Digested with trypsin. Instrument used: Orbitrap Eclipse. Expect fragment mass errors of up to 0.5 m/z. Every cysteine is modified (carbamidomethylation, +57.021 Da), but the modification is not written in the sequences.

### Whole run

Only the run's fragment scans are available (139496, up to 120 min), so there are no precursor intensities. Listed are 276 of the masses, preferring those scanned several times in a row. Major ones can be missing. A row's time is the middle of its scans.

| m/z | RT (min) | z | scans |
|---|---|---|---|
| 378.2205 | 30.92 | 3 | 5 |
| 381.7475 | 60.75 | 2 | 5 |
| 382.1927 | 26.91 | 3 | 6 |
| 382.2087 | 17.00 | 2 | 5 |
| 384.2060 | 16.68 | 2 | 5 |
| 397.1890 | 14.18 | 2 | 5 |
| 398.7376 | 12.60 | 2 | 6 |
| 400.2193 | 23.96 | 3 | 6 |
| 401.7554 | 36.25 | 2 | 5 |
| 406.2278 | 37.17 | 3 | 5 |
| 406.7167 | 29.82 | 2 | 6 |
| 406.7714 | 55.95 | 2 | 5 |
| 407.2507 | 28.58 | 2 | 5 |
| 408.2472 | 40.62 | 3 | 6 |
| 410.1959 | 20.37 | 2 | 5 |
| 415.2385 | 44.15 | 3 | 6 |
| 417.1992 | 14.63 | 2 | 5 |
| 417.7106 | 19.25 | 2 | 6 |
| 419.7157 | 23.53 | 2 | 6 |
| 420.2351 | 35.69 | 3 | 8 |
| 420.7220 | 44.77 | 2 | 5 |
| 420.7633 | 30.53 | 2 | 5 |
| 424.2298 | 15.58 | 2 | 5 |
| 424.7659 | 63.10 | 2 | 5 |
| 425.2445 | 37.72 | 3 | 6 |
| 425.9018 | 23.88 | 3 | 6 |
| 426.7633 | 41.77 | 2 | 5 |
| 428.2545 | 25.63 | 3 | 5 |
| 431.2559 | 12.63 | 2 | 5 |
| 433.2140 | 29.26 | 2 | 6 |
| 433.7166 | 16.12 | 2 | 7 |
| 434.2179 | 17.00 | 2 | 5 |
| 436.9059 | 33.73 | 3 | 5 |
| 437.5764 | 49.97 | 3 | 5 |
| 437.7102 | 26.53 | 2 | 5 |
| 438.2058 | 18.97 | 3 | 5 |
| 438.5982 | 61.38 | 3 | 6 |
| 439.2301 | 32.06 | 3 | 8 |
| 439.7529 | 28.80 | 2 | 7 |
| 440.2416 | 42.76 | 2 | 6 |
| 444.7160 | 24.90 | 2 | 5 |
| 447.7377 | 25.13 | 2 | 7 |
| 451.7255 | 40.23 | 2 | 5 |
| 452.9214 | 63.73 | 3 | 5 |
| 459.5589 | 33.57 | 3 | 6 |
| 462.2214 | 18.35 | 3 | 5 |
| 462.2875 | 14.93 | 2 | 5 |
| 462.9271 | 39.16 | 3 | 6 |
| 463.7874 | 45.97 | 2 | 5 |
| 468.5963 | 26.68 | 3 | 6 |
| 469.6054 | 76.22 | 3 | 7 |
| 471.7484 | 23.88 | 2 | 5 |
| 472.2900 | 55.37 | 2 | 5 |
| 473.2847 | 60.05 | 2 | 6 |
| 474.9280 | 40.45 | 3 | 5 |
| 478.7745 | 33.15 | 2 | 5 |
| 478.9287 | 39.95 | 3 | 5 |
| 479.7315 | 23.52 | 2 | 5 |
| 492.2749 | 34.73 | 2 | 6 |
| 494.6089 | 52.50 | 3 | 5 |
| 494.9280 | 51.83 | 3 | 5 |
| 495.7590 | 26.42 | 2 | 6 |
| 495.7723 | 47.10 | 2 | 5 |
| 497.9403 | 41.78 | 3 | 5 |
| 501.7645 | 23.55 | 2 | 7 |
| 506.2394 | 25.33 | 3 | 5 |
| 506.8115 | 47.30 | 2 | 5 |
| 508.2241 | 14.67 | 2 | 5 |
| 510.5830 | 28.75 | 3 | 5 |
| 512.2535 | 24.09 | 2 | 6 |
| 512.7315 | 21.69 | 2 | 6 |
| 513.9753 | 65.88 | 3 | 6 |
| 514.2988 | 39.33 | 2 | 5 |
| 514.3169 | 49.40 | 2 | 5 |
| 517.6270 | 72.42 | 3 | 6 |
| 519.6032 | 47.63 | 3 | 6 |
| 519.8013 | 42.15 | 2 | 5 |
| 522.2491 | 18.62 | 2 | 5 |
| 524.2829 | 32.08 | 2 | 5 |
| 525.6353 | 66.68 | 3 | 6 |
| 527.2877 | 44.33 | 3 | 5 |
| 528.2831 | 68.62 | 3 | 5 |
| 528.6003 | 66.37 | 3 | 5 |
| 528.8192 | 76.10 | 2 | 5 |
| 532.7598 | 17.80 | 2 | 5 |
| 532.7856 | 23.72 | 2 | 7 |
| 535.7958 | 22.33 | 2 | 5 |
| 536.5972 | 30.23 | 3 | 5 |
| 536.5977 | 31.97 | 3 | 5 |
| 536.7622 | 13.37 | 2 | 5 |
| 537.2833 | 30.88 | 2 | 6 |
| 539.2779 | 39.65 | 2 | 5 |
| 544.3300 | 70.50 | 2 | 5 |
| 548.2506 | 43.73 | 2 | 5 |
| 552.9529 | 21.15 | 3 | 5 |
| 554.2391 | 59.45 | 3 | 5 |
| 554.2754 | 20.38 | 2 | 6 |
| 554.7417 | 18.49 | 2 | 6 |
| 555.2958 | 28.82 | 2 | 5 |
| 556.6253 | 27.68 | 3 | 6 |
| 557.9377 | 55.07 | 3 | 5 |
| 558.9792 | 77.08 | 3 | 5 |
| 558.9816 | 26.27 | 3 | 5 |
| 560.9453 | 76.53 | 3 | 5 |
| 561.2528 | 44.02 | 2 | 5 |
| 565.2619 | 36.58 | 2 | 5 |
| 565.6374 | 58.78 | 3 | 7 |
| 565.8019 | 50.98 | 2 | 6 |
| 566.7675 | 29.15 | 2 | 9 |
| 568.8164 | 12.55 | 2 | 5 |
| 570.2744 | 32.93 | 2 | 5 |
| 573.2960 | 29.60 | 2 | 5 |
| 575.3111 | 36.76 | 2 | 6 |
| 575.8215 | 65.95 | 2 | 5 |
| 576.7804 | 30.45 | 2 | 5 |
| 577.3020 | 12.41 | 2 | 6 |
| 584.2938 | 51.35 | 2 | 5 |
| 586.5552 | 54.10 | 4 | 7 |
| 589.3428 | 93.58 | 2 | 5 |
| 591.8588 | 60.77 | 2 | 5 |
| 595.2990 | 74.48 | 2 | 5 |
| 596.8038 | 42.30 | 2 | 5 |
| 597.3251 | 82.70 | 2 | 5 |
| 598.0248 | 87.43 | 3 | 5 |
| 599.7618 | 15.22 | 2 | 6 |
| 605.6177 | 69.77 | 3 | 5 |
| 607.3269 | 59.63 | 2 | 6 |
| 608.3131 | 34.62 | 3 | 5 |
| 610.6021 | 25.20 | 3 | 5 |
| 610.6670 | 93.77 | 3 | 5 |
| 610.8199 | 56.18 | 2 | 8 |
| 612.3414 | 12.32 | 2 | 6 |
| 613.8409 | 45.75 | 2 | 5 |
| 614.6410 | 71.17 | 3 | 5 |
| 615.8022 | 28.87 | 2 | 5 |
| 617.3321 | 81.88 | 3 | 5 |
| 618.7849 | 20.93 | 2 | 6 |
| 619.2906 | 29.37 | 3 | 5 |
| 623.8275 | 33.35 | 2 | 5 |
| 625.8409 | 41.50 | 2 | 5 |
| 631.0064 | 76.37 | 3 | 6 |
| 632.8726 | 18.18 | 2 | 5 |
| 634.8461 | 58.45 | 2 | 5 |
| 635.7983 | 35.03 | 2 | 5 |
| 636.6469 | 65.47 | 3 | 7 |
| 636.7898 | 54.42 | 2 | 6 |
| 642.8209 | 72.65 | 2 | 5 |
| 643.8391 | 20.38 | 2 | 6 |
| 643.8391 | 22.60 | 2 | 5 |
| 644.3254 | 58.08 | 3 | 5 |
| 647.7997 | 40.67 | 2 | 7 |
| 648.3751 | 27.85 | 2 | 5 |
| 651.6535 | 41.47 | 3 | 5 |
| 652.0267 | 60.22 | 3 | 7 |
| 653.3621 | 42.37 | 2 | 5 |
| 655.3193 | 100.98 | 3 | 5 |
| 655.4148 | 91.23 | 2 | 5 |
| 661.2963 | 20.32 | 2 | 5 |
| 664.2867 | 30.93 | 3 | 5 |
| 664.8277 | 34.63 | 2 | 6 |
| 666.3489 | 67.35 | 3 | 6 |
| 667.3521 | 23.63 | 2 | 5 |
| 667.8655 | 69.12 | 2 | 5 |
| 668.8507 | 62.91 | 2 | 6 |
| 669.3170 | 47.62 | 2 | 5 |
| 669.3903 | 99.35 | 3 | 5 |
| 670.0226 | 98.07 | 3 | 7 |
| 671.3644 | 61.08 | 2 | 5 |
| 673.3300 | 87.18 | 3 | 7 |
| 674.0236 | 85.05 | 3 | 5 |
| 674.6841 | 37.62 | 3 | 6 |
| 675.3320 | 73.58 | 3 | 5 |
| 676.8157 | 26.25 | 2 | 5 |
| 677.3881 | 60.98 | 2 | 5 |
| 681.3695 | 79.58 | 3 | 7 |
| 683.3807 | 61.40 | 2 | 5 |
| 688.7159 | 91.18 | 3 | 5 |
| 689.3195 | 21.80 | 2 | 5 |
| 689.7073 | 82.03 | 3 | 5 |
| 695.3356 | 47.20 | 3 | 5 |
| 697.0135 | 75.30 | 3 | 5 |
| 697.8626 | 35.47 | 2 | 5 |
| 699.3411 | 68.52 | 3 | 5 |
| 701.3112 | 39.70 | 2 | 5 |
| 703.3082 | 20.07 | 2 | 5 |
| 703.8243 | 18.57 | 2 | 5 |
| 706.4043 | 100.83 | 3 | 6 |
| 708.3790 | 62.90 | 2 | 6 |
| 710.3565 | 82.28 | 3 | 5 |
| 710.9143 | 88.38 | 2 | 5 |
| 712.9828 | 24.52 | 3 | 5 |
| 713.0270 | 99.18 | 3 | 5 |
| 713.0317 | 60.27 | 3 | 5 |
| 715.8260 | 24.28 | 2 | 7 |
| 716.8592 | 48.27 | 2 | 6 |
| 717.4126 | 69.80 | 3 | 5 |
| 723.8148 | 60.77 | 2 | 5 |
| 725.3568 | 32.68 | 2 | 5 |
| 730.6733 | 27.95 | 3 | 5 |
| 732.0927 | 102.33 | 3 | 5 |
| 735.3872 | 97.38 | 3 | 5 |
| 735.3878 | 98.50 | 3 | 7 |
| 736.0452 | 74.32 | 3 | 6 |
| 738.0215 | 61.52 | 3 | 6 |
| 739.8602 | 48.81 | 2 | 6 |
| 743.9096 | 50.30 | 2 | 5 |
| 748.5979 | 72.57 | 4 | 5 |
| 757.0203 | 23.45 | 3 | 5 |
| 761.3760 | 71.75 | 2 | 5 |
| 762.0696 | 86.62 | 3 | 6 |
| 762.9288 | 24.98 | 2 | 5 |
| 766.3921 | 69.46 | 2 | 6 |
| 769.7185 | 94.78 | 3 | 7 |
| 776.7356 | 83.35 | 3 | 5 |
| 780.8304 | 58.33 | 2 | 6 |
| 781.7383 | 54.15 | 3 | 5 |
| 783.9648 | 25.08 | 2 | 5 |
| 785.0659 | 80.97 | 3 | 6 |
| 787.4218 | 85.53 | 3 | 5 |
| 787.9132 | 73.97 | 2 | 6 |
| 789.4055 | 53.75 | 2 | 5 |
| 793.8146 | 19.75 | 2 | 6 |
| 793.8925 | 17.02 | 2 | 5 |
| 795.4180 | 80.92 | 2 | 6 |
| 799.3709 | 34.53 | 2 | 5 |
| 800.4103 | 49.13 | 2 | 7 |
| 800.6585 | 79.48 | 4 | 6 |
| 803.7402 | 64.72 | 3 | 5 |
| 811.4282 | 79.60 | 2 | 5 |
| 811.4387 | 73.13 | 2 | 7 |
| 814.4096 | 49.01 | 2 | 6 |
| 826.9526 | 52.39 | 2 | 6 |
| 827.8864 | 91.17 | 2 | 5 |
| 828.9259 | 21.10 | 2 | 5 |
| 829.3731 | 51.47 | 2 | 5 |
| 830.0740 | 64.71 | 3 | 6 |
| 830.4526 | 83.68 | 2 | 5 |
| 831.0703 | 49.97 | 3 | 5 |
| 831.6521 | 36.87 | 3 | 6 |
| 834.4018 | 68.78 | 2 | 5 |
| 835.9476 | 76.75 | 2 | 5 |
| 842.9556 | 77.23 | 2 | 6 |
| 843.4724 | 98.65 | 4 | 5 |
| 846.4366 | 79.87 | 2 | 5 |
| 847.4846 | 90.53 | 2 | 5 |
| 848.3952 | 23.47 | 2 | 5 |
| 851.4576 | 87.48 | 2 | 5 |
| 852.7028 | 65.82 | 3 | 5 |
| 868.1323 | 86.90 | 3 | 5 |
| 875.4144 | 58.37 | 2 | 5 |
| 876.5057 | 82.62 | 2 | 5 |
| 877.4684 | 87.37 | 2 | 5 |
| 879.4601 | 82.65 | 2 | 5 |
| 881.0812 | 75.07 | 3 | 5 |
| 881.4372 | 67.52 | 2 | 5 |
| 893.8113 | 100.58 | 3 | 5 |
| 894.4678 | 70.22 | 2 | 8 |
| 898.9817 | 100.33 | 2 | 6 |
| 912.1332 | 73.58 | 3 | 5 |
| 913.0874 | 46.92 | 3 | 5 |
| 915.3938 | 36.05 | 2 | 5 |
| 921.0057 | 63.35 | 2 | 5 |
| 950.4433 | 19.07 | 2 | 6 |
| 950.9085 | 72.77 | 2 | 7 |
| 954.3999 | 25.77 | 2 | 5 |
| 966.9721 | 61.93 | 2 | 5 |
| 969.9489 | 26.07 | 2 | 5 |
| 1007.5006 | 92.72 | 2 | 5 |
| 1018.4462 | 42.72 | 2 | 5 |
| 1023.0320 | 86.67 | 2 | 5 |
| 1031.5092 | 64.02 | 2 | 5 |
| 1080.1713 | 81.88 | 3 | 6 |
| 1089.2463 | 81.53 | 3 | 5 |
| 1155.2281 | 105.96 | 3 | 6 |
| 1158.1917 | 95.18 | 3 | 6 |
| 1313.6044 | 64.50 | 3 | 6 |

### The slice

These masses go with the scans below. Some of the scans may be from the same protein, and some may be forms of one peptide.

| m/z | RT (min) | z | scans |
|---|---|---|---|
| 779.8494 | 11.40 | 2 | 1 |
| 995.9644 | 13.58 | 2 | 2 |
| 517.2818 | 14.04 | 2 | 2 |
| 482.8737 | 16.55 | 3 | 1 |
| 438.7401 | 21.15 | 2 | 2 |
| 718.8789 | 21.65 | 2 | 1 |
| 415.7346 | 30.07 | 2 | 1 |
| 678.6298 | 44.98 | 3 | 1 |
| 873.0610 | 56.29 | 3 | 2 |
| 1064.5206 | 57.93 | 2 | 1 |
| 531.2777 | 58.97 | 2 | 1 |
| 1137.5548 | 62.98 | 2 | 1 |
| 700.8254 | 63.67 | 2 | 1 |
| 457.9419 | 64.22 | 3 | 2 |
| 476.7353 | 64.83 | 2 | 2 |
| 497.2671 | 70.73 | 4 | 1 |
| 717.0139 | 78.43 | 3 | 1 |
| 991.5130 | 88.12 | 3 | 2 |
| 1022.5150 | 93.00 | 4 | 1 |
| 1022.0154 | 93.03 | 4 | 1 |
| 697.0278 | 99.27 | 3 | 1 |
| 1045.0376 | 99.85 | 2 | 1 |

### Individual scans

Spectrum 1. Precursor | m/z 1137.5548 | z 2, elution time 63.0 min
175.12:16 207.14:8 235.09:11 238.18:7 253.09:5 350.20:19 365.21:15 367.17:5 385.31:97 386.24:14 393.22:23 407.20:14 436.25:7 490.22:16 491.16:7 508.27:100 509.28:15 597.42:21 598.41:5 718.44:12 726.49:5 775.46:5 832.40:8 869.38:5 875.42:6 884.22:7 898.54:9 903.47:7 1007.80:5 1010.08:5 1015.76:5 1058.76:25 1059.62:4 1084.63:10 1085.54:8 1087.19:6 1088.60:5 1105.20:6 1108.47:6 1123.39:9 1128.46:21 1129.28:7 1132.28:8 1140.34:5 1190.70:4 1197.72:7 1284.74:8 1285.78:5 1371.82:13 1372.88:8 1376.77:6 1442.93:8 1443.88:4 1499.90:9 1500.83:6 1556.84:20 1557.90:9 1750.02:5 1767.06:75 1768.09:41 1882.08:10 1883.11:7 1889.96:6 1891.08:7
Ranked matches: {"TGPHDPLGGASSLGEATEPDPLR": "99%"}
Annotated peaks:
m/z 175.12: y1
m/z 238.18: b3-H2O
m/z 365.21: a4
m/z 385.31: y3
m/z 386.24: y3 M+1
m/z 393.22: b4
m/z 490.22: b5-H2O
m/z 491.16: b5-H2O M+1
m/z 508.27: b5
m/z 509.28: b5 M+1
m/z 597.42: y5
m/z 598.41: y5 M+1
m/z 718.44: b7
m/z 726.49: y6
m/z 775.46: b8
m/z 832.40: b9
m/z 875.42: a10
m/z 884.22: y18^2+
m/z 898.54: y8
m/z 903.47: b10
m/z 1010.08: y20^2+
m/z 1058.76: y21^2+
m/z 1084.63: y10
m/z 1085.54: y10 M+1
m/z 1087.19: y22^2+
m/z 1128.46: prec-H2O^2+
m/z 1190.70: b13
m/z 1197.72: y11
m/z 1284.74: y12
m/z 1285.78: y12 M+1
m/z 1371.82: y13
m/z 1372.88: y13 M+1
m/z 1376.77: b15
m/z 1442.93: y14
m/z 1443.88: y14 M+1
m/z 1499.90: y15
m/z 1500.83: y15 M+1
m/z 1556.84: y16
m/z 1557.90: y16 M+1
m/z 1750.02: y18-NH3
m/z 1767.06: y18
m/z 1768.09: y18 M+1
m/z 1882.08: y19
m/z 1883.11: y19 M+1
m/z 1889.96: b20
m/z 1891.08: b20 M+1

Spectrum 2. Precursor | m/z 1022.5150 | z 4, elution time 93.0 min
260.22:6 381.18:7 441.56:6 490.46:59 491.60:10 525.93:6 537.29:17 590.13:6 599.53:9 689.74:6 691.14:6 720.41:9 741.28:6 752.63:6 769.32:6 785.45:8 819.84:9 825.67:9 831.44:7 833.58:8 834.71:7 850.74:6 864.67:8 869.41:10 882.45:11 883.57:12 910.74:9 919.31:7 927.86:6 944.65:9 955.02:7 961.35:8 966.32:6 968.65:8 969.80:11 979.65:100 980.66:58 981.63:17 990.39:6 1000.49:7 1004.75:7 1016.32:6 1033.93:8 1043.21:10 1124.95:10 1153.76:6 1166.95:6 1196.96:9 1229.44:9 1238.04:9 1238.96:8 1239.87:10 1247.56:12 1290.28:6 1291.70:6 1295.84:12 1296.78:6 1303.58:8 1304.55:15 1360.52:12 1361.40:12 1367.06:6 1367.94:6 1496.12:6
Ranked matches: {"GHDKVPGAWTEINGQM[Oxidation]VTFYGSTLLNSSVPPGEPLEIK as its M+2 isotope": "75%", "GHDKVPGAWTEIN[Deamidated]GQM[Oxidation]VTFYGSTLLNSSVPPGEPLEIK as its M+1 isotope": "20%"}
A deamidated peptide is hard to tell from a heavier isotope of the unmodified one.
Annotated peaks (first sequence):
m/z 260.22: y2
m/z 490.46: y9^2+
m/z 537.29: b5
m/z 590.13: b11^2+
m/z 599.53: y5
m/z 785.45: y7
m/z 864.67: y8-H2O
m/z 869.41: b16^2+
m/z 882.45: y8
m/z 969.80: b18^2+
m/z 979.65: y9
m/z 980.66: y9 M+1
m/z 1043.21: b19^2+
m/z 1124.95: b20^2+ or y21^2+
m/z 1196.96: b22^2+
m/z 1238.04: b23-H2O^2+
m/z 1247.56: b23^2+
m/z 1291.70: b12
m/z 1360.52: b25^2+

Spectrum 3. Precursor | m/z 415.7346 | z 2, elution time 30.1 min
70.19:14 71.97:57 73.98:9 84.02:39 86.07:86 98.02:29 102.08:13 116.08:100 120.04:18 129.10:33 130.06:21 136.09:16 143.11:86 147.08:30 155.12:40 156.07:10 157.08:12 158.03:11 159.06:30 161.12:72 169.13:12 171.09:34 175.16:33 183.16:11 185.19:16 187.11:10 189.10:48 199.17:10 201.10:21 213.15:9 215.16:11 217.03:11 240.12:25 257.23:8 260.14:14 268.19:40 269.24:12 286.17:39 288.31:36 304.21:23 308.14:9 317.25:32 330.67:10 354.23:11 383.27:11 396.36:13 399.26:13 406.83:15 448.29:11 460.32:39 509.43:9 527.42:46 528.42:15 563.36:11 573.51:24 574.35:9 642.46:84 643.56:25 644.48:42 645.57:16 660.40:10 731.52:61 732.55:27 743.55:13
Ranked matches: {"STDLPGLK": "90%"}
Annotated peaks:
m/z 70.19: imm. P
m/z 86.07: imm. L/I
m/z 129.10: y1-H2O
m/z 147.08: y1
m/z 161.12: a2
m/z 171.09: b2-H2O
m/z 189.10: b2
m/z 260.14: y2
m/z 286.17: b3-H2O
m/z 304.21: b3
m/z 317.25: y3
m/z 399.26: b4-H2O
m/z 406.83: prec-H2O^2+
m/z 527.42: y5
m/z 528.42: y5 M+1
m/z 642.46: y6
m/z 643.56: y6 M+1
m/z 743.55: y7

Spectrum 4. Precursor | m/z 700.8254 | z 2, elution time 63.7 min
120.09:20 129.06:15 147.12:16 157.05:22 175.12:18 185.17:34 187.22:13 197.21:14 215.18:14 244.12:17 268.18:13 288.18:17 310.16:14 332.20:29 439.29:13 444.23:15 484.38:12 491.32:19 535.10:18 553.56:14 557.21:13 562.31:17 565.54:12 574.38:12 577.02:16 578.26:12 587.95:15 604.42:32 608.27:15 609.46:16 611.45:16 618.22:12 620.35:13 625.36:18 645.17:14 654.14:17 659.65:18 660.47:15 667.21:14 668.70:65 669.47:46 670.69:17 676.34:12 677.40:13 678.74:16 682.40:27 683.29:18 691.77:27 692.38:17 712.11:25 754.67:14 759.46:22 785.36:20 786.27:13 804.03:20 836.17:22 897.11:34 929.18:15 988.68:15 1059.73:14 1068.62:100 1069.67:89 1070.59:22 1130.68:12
Ranked matches: {"ALM[Oxidation]PWCSVEYK as its M+1 isotope": "90%"}
Protein: PDI family protein (TGME49_225790, A0A125YFI4)
Annotated peaks:
m/z 129.06: y1-H2O
m/z 147.12: y1
m/z 185.17: b2
m/z 310.16: y2
m/z 332.20: b3
m/z 439.29: y3
m/z 608.27: y9^2+ or y5-NH3
m/z 625.36: y5
m/z 785.36: y6
m/z 786.27: y6 M+1
m/z 1068.62: y8

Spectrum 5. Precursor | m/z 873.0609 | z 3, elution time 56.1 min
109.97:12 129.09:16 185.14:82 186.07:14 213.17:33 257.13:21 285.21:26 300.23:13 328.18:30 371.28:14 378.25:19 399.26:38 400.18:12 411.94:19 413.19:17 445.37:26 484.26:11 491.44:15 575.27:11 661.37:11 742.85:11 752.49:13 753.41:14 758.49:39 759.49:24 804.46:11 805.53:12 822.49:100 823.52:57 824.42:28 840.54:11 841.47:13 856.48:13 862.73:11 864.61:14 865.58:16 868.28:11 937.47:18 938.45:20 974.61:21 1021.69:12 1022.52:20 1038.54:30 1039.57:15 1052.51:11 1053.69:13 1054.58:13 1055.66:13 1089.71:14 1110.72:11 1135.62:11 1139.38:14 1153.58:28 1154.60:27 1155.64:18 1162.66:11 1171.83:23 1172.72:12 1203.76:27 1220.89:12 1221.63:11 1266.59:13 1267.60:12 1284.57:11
Ranked matches: {"LVDAICDKM[Oxidation]SDSLDTDPSM[Oxidation]LGSSK": "99%"}
Annotated peaks:
m/z 185.14: a2
m/z 213.17: b2
m/z 300.23: a3
m/z 328.18: b3
m/z 371.28: a4
m/z 378.25: y4
m/z 399.26: b4
m/z 400.18: b4 M+1
m/z 411.94: y8^2+
m/z 491.44: y5
m/z 575.27: b10^2+
m/z 804.46: y8-H2O
m/z 822.49: y8
m/z 823.52: y8 M+1
m/z 937.47: y9
m/z 1038.54: y10
m/z 1039.57: y10 M+1
m/z 1053.69: y19^2+
m/z 1153.58: y11
m/z 1266.59: y12
m/z 1267.60: y12 M+1

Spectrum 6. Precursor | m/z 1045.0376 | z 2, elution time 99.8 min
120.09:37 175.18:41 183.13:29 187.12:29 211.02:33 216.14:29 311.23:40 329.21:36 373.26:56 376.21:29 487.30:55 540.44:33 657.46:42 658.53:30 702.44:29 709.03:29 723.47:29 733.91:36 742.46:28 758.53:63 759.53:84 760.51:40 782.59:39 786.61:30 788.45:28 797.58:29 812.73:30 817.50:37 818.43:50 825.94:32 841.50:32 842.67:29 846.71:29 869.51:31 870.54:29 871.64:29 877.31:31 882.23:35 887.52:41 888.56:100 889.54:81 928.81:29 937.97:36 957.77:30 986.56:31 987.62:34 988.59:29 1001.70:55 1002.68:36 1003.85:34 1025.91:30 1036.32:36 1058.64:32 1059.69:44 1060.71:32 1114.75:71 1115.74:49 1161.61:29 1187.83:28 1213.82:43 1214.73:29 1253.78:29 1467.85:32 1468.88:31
Ranked matches: {"QSILDM[Oxidation]TAVLLACGINPEK": "99%"}
Annotated peaks:
m/z 216.14: b2
m/z 311.23: b3-H2O
m/z 329.21: b3
m/z 373.26: y3
m/z 487.30: y4
m/z 540.44: b5-NH3
m/z 657.46: y6
m/z 788.45: b7-NH3
m/z 817.50: y7
m/z 871.64: y8-NH3
m/z 888.56: y8
m/z 928.81: y17-H2O^2+
m/z 937.97: y17^2+
m/z 1001.70: y9
m/z 1002.68: y9 M+1
m/z 1036.32: prec-H2O^2+
m/z 1114.75: y10
m/z 1115.74: y10 M+1
m/z 1213.82: y11
m/z 1214.73: y11 M+1

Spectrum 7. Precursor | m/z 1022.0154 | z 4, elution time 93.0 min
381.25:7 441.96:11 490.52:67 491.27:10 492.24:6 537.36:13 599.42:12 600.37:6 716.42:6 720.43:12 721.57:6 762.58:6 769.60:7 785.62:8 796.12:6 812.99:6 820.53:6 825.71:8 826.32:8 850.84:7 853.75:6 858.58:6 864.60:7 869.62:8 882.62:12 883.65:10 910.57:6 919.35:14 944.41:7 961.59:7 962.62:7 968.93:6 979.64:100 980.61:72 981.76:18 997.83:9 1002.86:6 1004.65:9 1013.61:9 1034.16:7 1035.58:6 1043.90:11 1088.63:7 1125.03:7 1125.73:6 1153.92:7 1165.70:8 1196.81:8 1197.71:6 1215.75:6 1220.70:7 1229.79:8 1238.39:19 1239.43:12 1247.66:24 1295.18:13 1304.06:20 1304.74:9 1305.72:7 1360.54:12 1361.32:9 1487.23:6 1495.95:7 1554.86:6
Ranked matches: {"GHDKVPGAWTEINGQM[Oxidation]VTFYGSTLLNSSVPPGEPLEIK": "90%"}
Annotated peaks:
m/z 441.96: y8^2+
m/z 490.52: y9^2+
m/z 537.36: b5
m/z 599.42: y5
m/z 600.37: y5 M+1
m/z 762.58: b8
m/z 785.62: y7
m/z 796.12: b15^2+
m/z 864.60: y8-H2O
m/z 882.62: y8
m/z 961.59: y9-H2O
m/z 979.64: y9
m/z 980.61: y9 M+1
m/z 1034.16: b19-H2O^2+
m/z 1165.70: y11
m/z 1196.81: b22^2+
m/z 1238.39: b23-H2O^2+
m/z 1304.06: b24^2+ or y24-NH3^2+
m/z 1360.54: b25^2+

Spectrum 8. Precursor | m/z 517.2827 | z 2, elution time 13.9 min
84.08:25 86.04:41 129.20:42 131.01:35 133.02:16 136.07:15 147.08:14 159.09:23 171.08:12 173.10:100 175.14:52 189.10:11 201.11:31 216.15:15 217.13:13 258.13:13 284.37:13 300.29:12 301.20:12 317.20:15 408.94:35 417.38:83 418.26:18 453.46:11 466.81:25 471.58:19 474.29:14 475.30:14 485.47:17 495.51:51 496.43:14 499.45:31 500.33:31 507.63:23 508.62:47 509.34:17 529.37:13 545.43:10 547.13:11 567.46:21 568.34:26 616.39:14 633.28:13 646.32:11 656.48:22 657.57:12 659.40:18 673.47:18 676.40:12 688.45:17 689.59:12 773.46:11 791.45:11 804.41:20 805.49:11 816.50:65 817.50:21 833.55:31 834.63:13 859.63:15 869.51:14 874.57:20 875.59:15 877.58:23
Ranked matches: {"TVCGVVSRR": "99%"}
Annotated peaks:
m/z 173.10: a2
m/z 175.14: y1
m/z 201.11: b2
m/z 417.38: y7^2+
m/z 466.81: y8^2+
m/z 508.62: prec-H2O^2+
m/z 616.39: y5 or b6
m/z 673.47: y6
m/z 833.55: y7
m/z 834.63: y7 M+1
m/z 859.63: b8

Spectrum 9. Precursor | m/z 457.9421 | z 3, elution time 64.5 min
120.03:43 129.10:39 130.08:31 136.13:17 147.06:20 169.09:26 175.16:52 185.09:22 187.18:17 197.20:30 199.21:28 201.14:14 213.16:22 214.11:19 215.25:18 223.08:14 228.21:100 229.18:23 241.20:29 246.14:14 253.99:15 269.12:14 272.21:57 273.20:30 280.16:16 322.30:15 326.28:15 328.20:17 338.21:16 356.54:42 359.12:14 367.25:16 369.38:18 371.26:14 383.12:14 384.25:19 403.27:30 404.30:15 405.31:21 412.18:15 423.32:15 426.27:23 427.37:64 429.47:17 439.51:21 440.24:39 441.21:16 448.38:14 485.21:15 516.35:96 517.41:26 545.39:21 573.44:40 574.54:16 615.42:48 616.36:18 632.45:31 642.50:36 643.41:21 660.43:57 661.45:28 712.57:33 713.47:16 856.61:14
Ranked matches: {"RVLGFSPVIIDR": "99%"}
Annotated peaks:
m/z 120.03: imm. F
m/z 175.16: y1
m/z 228.21: a2
m/z 356.54: y6^2+
m/z 369.38: b3
m/z 403.27: y3
m/z 426.27: b4
m/z 516.35: y4
m/z 517.41: y4 M+1
m/z 545.39: a5
m/z 573.44: b5
m/z 574.54: b5 M+1
m/z 615.42: y5
m/z 616.36: y5 M+1
m/z 660.43: b6
m/z 661.45: b6 M+1
m/z 712.57: y6
m/z 713.47: y6 M+1
m/z 856.61: b8

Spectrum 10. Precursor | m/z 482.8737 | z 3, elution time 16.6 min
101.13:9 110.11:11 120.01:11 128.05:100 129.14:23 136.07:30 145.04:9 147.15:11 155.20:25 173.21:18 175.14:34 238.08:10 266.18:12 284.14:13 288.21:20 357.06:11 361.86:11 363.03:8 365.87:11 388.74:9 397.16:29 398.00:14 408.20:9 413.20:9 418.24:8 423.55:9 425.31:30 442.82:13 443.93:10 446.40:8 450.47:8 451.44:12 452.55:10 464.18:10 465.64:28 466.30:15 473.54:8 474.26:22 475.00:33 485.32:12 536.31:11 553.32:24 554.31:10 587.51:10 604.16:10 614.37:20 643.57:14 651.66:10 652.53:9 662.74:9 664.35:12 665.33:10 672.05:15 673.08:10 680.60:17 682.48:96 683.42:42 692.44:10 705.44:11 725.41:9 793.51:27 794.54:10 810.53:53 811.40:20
Ranked matches: {"SGERDCQEFYR": "99%"}
Annotated peaks:
m/z 120.01: imm. F
m/z 136.07: imm. Y
m/z 145.04: b2
m/z 175.14: y1
m/z 413.20: b4-NH3
m/z 485.32: y3
m/z 587.51: y8^2+
m/z 614.37: y4
m/z 680.60: y10^2+

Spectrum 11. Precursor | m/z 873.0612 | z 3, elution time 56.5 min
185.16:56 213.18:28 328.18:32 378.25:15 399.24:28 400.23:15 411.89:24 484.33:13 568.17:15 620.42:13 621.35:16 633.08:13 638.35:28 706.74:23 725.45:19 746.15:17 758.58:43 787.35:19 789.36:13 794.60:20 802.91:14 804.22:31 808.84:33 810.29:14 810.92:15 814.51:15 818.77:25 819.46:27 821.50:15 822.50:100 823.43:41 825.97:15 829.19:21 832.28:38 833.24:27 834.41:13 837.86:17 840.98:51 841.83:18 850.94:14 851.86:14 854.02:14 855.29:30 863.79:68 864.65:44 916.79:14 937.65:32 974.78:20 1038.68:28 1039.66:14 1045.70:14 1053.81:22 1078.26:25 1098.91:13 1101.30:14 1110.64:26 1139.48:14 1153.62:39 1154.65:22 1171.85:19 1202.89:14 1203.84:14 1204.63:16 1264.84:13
Same precursor as scan 5 and at about the same time. Shared peaks include scan 5's b4, y4, y8, y8^2+, y9, y10, y11 and y19^2+.
Ranked matches: {"LVDAICDKM[Oxidation]SDSLDTDPSM[Oxidation]LGSSK": "99%"}
Annotated peaks:
m/z 185.16: a2
m/z 213.18: b2
m/z 328.18: b3
m/z 378.25: y4
m/z 399.24: b4
m/z 411.89: y8^2+
m/z 484.33: a5
m/z 621.35: y6-NH3
m/z 633.08: b11^2+
m/z 638.35: y6
m/z 725.45: y7
m/z 787.35: b7
m/z 822.50: y8
m/z 823.43: y8 M+1
m/z 840.98: b15^2+
m/z 851.86: y16^2+
m/z 937.65: y9
m/z 1038.68: y10
m/z 1039.66: y10 M+1
m/z 1053.81: y19^2+
m/z 1153.62: y11
m/z 1154.65: y11 M+1

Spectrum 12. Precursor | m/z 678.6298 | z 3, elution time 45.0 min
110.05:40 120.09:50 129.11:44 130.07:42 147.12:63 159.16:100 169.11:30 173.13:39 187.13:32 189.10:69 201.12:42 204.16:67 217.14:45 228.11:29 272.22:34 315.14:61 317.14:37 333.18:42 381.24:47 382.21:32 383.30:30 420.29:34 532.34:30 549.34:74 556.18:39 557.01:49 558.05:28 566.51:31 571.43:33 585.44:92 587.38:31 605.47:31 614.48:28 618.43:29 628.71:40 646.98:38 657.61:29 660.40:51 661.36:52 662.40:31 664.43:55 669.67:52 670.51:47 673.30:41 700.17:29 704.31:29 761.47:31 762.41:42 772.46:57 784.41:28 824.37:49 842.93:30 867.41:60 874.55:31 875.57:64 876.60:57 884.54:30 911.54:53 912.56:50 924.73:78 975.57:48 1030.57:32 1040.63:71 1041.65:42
Ranked matches: {"SEWQSM[Oxidation]TQESFQESSVK": "99%"}
Annotated peaks:
m/z 120.09: imm. F
m/z 129.11: y1-H2O
m/z 147.12: y1
m/z 159.16: imm. W
m/z 189.10: a2
m/z 217.14: b2
m/z 228.11: y2-H2O
m/z 333.18: y3
m/z 420.29: y4
m/z 532.34: y5-NH3
m/z 549.34: y5
m/z 618.43: b5
m/z 700.17: y12-H2O^2+ or y12-NH3^2+
m/z 824.37: y7
m/z 911.54: y8
m/z 1040.63: y9
m/z 1041.65: y9 M+1

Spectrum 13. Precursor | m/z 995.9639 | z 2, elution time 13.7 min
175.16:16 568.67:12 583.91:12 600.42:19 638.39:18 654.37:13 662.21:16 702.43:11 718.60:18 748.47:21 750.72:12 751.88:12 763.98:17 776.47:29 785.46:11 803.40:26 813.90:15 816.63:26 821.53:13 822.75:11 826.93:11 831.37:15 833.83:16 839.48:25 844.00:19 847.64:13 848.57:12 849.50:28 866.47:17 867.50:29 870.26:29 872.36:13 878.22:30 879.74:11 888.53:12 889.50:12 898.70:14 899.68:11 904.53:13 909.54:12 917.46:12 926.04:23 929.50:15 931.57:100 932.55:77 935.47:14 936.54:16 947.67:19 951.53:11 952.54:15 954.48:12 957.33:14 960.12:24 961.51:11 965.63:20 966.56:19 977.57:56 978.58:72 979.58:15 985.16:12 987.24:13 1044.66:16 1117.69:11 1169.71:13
Ranked matches: {"SQSEEQEEPAKTDQAVSK": "70%", "GWRPAGGGAAACGASSACIGR as its M+1 isotope": "10%"}
Different peptides fit this precursor.
Annotated peaks (first sequence):
m/z 748.47: y7
m/z 888.53: y16^2+
m/z 929.50: b8-H2O
m/z 947.67: y9
m/z 952.54: y17^2+
m/z 987.24: prec-H2O^2+
m/z 1044.66: y10 or b9

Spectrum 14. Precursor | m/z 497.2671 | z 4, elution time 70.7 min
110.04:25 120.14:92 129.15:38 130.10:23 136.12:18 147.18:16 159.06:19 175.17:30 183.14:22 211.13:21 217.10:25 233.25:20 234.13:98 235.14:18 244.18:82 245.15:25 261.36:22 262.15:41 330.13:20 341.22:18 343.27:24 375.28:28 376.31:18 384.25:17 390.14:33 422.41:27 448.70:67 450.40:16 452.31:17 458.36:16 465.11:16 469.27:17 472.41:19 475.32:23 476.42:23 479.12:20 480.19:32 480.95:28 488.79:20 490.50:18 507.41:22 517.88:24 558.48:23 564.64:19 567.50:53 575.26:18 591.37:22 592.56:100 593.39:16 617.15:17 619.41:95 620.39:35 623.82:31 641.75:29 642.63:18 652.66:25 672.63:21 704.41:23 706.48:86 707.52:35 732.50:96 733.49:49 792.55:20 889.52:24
Ranked matches: {"AKEM[Oxidation]DLVGLGLHPLFSSR": "95%"}
Annotated peaks:
m/z 110.04: imm. H
m/z 120.14: imm. F
m/z 175.17: y1
m/z 183.14: b2-NH3
m/z 262.15: y2
m/z 476.42: b4
m/z 591.37: b5 or y5-H2O
m/z 592.56: y11^2+
m/z 704.41: b6
m/z 706.48: y6
m/z 707.52: y6 M+1

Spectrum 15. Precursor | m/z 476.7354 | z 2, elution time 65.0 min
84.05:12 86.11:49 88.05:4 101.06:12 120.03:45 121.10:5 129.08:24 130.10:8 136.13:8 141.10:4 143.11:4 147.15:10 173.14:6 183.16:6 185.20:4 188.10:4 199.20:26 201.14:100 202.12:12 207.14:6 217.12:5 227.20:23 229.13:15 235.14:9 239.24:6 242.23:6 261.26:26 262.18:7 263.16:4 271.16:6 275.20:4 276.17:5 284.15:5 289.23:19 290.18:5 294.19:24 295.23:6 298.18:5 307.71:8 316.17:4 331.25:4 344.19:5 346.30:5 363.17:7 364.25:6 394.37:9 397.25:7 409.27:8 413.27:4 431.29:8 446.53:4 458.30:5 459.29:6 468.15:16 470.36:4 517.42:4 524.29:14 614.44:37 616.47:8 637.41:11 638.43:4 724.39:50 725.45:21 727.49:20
Ranked matches: {"DLSLDDFK": "90%"}
Annotated peaks:
m/z 86.11: imm. L/I
m/z 88.05: a1
m/z 120.03: imm. F
m/z 129.08: y1-H2O
m/z 147.15: y1
m/z 201.14: a2
m/z 229.13: b2
m/z 276.17: y2-H2O
m/z 294.19: y2
m/z 298.18: b3-H2O
m/z 316.17: b3
m/z 409.27: y3
m/z 524.29: y4
m/z 637.41: y5
m/z 638.43: y5 M+1
m/z 724.39: y6
m/z 725.45: y6 M+1

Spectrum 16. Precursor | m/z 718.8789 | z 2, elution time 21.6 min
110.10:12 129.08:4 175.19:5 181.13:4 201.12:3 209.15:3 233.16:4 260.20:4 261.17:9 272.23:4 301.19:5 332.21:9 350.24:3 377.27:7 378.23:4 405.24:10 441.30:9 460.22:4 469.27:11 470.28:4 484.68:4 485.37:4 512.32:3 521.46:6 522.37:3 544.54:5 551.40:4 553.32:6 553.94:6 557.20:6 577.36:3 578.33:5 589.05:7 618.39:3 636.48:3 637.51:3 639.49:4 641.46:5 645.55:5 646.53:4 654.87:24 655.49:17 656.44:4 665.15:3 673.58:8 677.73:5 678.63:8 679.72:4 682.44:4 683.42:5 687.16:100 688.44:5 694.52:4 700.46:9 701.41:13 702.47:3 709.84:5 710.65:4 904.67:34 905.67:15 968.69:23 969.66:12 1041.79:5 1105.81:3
Ranked matches: {"M[Oxidation]LAHPLHVISM[Oxidation]R": "99%"}
Annotated peaks:
m/z 110.10: imm. H
m/z 175.19: y1
m/z 233.16: a2
m/z 261.17: b2
m/z 332.21: b3
m/z 441.30: a4
m/z 469.27: b4
m/z 470.28: b4 M+1
m/z 553.32: y9^2+
m/z 968.69: y8
m/z 969.66: y8 M+1

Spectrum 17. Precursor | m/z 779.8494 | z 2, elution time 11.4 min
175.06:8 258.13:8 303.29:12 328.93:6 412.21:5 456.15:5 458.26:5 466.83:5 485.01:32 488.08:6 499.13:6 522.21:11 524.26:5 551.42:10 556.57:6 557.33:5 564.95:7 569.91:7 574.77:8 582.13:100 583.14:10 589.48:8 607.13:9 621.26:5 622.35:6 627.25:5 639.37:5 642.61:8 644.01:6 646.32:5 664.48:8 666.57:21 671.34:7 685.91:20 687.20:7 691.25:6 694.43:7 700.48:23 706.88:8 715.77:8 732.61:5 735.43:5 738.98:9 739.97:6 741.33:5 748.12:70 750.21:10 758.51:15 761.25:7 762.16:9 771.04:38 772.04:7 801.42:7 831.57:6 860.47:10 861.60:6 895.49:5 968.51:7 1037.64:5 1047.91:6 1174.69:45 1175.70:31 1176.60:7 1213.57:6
Ranked matches: {"STSATDTHHVEM[Oxidation]AR": "99%"}
Annotated peaks:
m/z 175.06: y1
m/z 258.13: b3-H2O
m/z 522.21: y4
m/z 607.13: y10^2+
m/z 621.26: y5
m/z 646.32: b7-H2O
m/z 664.48: b7
m/z 685.91: y12^2+
m/z 741.33: y6-NH3
m/z 758.51: y6
m/z 771.04: prec-H2O^2+
m/z 801.42: b8
m/z 895.49: y7
m/z 1037.64: b10

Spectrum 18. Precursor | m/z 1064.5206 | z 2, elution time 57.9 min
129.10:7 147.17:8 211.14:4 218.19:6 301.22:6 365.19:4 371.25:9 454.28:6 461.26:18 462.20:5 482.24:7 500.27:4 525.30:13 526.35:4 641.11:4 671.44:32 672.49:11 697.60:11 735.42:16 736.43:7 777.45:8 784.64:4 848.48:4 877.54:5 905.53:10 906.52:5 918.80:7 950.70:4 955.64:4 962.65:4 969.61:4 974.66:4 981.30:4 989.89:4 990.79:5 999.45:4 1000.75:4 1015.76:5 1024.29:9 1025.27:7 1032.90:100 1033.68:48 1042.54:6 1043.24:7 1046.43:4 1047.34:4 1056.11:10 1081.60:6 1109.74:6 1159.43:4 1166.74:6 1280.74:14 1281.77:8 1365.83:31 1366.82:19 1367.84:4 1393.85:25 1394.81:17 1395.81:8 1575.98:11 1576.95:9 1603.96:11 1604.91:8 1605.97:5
Ranked matches: {"IDRYTQQGFGNLPICM[Oxidation]AK": "99%"}
Annotated peaks:
m/z 129.10: y1-H2O
m/z 147.17: y1
m/z 211.14: b2-H2O
m/z 218.19: y2
m/z 365.19: y3
m/z 525.30: y4
m/z 526.35: y4 M+1
m/z 697.60: b12^2+
m/z 735.42: y6
m/z 736.43: y6 M+1
m/z 777.45: b6
m/z 848.48: y7
m/z 877.54: a7
m/z 905.53: b7
m/z 906.52: b7 M+1
m/z 950.70: y16^2+
m/z 1081.60: a9
m/z 1109.74: b9
m/z 1280.74: b11
m/z 1281.77: b11 M+1
m/z 1393.85: b12
m/z 1394.81: b12 M+1
m/z 1575.98: a14
m/z 1603.96: b14
m/z 1604.91: b14 M+1

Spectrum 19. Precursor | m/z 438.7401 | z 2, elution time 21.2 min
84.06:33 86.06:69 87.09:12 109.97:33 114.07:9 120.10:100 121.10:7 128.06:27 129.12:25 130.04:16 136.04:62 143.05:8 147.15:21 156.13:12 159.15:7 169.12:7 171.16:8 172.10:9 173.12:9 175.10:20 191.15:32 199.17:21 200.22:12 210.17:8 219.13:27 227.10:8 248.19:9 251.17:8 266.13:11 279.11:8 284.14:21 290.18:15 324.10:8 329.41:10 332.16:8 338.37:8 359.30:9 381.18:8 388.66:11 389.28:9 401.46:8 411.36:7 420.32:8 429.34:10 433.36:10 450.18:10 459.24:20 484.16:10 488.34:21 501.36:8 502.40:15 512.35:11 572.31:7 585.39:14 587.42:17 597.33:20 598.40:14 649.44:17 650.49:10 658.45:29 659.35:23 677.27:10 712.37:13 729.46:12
Ranked matches: {"FAAVGFHK": "90%"}
Annotated peaks:
m/z 109.97: imm. H
m/z 147.15: y1
m/z 191.15: a2
m/z 219.13: b2
m/z 284.14: y2
m/z 290.18: b3
m/z 389.28: b4
m/z 488.34: y4
m/z 587.42: y5
m/z 658.45: y6
m/z 712.37: b7-H2O or y7-NH3
m/z 729.46: y7

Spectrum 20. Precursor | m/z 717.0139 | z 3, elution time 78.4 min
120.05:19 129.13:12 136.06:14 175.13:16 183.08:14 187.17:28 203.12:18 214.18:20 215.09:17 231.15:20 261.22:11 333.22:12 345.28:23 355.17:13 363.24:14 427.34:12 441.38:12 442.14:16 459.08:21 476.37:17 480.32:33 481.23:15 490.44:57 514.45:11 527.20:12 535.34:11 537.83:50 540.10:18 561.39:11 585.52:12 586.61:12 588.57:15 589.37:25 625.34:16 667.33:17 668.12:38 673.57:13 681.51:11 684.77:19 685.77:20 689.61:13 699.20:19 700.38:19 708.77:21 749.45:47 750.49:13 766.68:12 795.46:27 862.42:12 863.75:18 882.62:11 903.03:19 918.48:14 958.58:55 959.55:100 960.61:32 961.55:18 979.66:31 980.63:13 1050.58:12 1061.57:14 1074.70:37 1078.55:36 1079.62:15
Ranked matches: {"TNM[Oxidation]LLQLDGSTPICEDIGR": "90%"}
Annotated peaks:
m/z 175.13: y1
m/z 214.18: y2-H2O
m/z 345.28: y3
m/z 363.24: b3
m/z 476.37: b4
m/z 480.32: y8^2+
m/z 561.39: a5
m/z 589.37: y5 or b5
m/z 749.45: y6
m/z 750.49: y6 M+1
m/z 862.42: y7
m/z 903.03: b16^2+
m/z 958.58: y17-H2O^2+
m/z 959.55: y8
m/z 960.61: y8 M+1

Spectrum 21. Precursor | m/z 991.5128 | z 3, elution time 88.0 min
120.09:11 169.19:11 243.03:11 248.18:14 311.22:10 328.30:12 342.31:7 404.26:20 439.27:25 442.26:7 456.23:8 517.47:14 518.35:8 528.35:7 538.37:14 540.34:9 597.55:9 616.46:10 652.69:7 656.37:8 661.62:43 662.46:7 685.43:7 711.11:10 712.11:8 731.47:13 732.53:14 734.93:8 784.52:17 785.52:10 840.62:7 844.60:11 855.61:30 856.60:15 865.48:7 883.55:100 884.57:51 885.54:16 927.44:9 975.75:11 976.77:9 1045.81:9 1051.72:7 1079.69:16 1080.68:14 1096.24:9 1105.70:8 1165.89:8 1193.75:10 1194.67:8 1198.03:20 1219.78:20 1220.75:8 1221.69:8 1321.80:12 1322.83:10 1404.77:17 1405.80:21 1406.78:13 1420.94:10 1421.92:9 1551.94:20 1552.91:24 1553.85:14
Ranked matches: no confident match

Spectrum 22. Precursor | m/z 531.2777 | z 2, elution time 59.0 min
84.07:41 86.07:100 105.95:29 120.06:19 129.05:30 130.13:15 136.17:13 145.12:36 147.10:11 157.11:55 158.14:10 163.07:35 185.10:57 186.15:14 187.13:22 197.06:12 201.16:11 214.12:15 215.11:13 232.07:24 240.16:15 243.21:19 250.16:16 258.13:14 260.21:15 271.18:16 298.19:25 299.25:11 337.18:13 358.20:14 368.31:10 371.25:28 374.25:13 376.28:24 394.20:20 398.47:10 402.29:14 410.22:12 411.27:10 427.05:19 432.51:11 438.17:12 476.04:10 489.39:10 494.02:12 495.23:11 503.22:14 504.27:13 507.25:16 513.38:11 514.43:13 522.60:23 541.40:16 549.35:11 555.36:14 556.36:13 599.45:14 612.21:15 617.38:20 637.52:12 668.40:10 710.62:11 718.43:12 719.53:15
Ranked matches: {"ALLEQLGSSGS": "99%"}
Annotated peaks:
m/z 86.07: imm. L/I
m/z 105.95: y1
m/z 157.11: a2
m/z 163.07: y2
m/z 185.10: b2
m/z 232.07: y3-H2O
m/z 250.16: y3
m/z 298.19: b3
m/z 337.18: y4
m/z 394.20: y5
m/z 507.25: y6
m/z 555.36: b5
m/z 668.40: b6

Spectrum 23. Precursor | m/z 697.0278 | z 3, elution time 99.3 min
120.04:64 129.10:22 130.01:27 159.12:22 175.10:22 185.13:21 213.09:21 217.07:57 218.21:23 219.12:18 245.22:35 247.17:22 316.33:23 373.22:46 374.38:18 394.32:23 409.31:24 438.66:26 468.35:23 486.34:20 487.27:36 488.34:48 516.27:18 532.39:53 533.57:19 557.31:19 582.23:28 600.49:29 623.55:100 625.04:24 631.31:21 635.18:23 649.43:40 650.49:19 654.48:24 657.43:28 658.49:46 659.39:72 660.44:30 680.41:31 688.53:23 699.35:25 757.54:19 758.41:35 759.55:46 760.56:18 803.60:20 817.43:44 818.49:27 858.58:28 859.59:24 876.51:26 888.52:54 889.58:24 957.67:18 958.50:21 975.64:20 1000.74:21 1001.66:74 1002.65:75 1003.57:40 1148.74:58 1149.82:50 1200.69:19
Same neutral mass as scan 6, at another charge. Shared peaks include scan 6's y3, y4, y6, y7, y8 and y9.
Ranked matches: {"QSILDM[Oxidation]TAVLLACGINPEK": "99%"}
Annotated peaks:
m/z 129.10: y1-H2O
m/z 373.22: y3
m/z 409.31: y7^2+
m/z 487.27: y4
m/z 488.34: b9^2+
m/z 557.31: b5
m/z 600.49: y5
m/z 657.43: y6
m/z 817.43: y7
m/z 818.49: y7 M+1
m/z 876.51: b8
m/z 888.52: y8
m/z 889.58: y8 M+1
m/z 958.50: b9-NH3
m/z 975.64: b9
m/z 1001.66: y9

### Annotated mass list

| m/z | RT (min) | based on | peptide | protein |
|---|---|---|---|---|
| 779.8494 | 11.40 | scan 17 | STSATDTHHVEM[Oxidation]AR | - |
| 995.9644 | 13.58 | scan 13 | SQSEEQEEPAKTDQAVSK (uncertain) | - |
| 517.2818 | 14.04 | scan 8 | TVCGVVSRR | - |
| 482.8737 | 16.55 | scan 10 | SGERDCQEFYR | - |
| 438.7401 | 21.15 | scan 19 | FAAVGFHK | - |
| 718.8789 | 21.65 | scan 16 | M[Oxidation]LAHPLHVISM[Oxidation]R | - |
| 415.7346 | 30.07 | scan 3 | STDLPGLK | - |
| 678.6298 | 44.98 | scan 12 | SEWQSM[Oxidation]TQESFQESSVK | - |
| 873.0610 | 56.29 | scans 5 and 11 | LVDAICDKM[Oxidation]SDSLDTDPSM[Oxidation]LGSSK | - |
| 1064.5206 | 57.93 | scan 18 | IDRYTQQGFGNLPICM[Oxidation]AK | - |
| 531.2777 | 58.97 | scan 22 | ALLEQLGSSGS | - |
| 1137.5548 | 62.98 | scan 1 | TGPHDPLGGASSLGEATEPDPLR | - |
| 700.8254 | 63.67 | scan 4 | ALM[Oxidation]PWCSVEYK as its M+1 isotope | PDI family protein (A0A125YFI4) |
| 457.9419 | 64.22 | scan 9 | RVLGFSPVIIDR | - |
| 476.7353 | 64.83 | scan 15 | DLSLDDFK | - |
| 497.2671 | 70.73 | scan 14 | AKEM[Oxidation]DLVGLGLHPLFSSR | - |
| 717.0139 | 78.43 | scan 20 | TNM[Oxidation]LLQLDGSTPICEDIGR | - |
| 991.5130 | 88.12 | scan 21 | no label | - |
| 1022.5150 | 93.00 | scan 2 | GHDKVPGAWTEINGQM[Oxidation]VTFYGSTLLNSSVPPGEPLEIK as its M+2 isotope (uncertain) | - |
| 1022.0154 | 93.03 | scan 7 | GHDKVPGAWTEINGQM[Oxidation]VTFYGSTLLNSSVPPGEPLEIK | - |
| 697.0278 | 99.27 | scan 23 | QSILDM[Oxidation]TAVLLACGINPEK | - |
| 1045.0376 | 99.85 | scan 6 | QSILDM[Oxidation]TAVLLACGINPEK | - |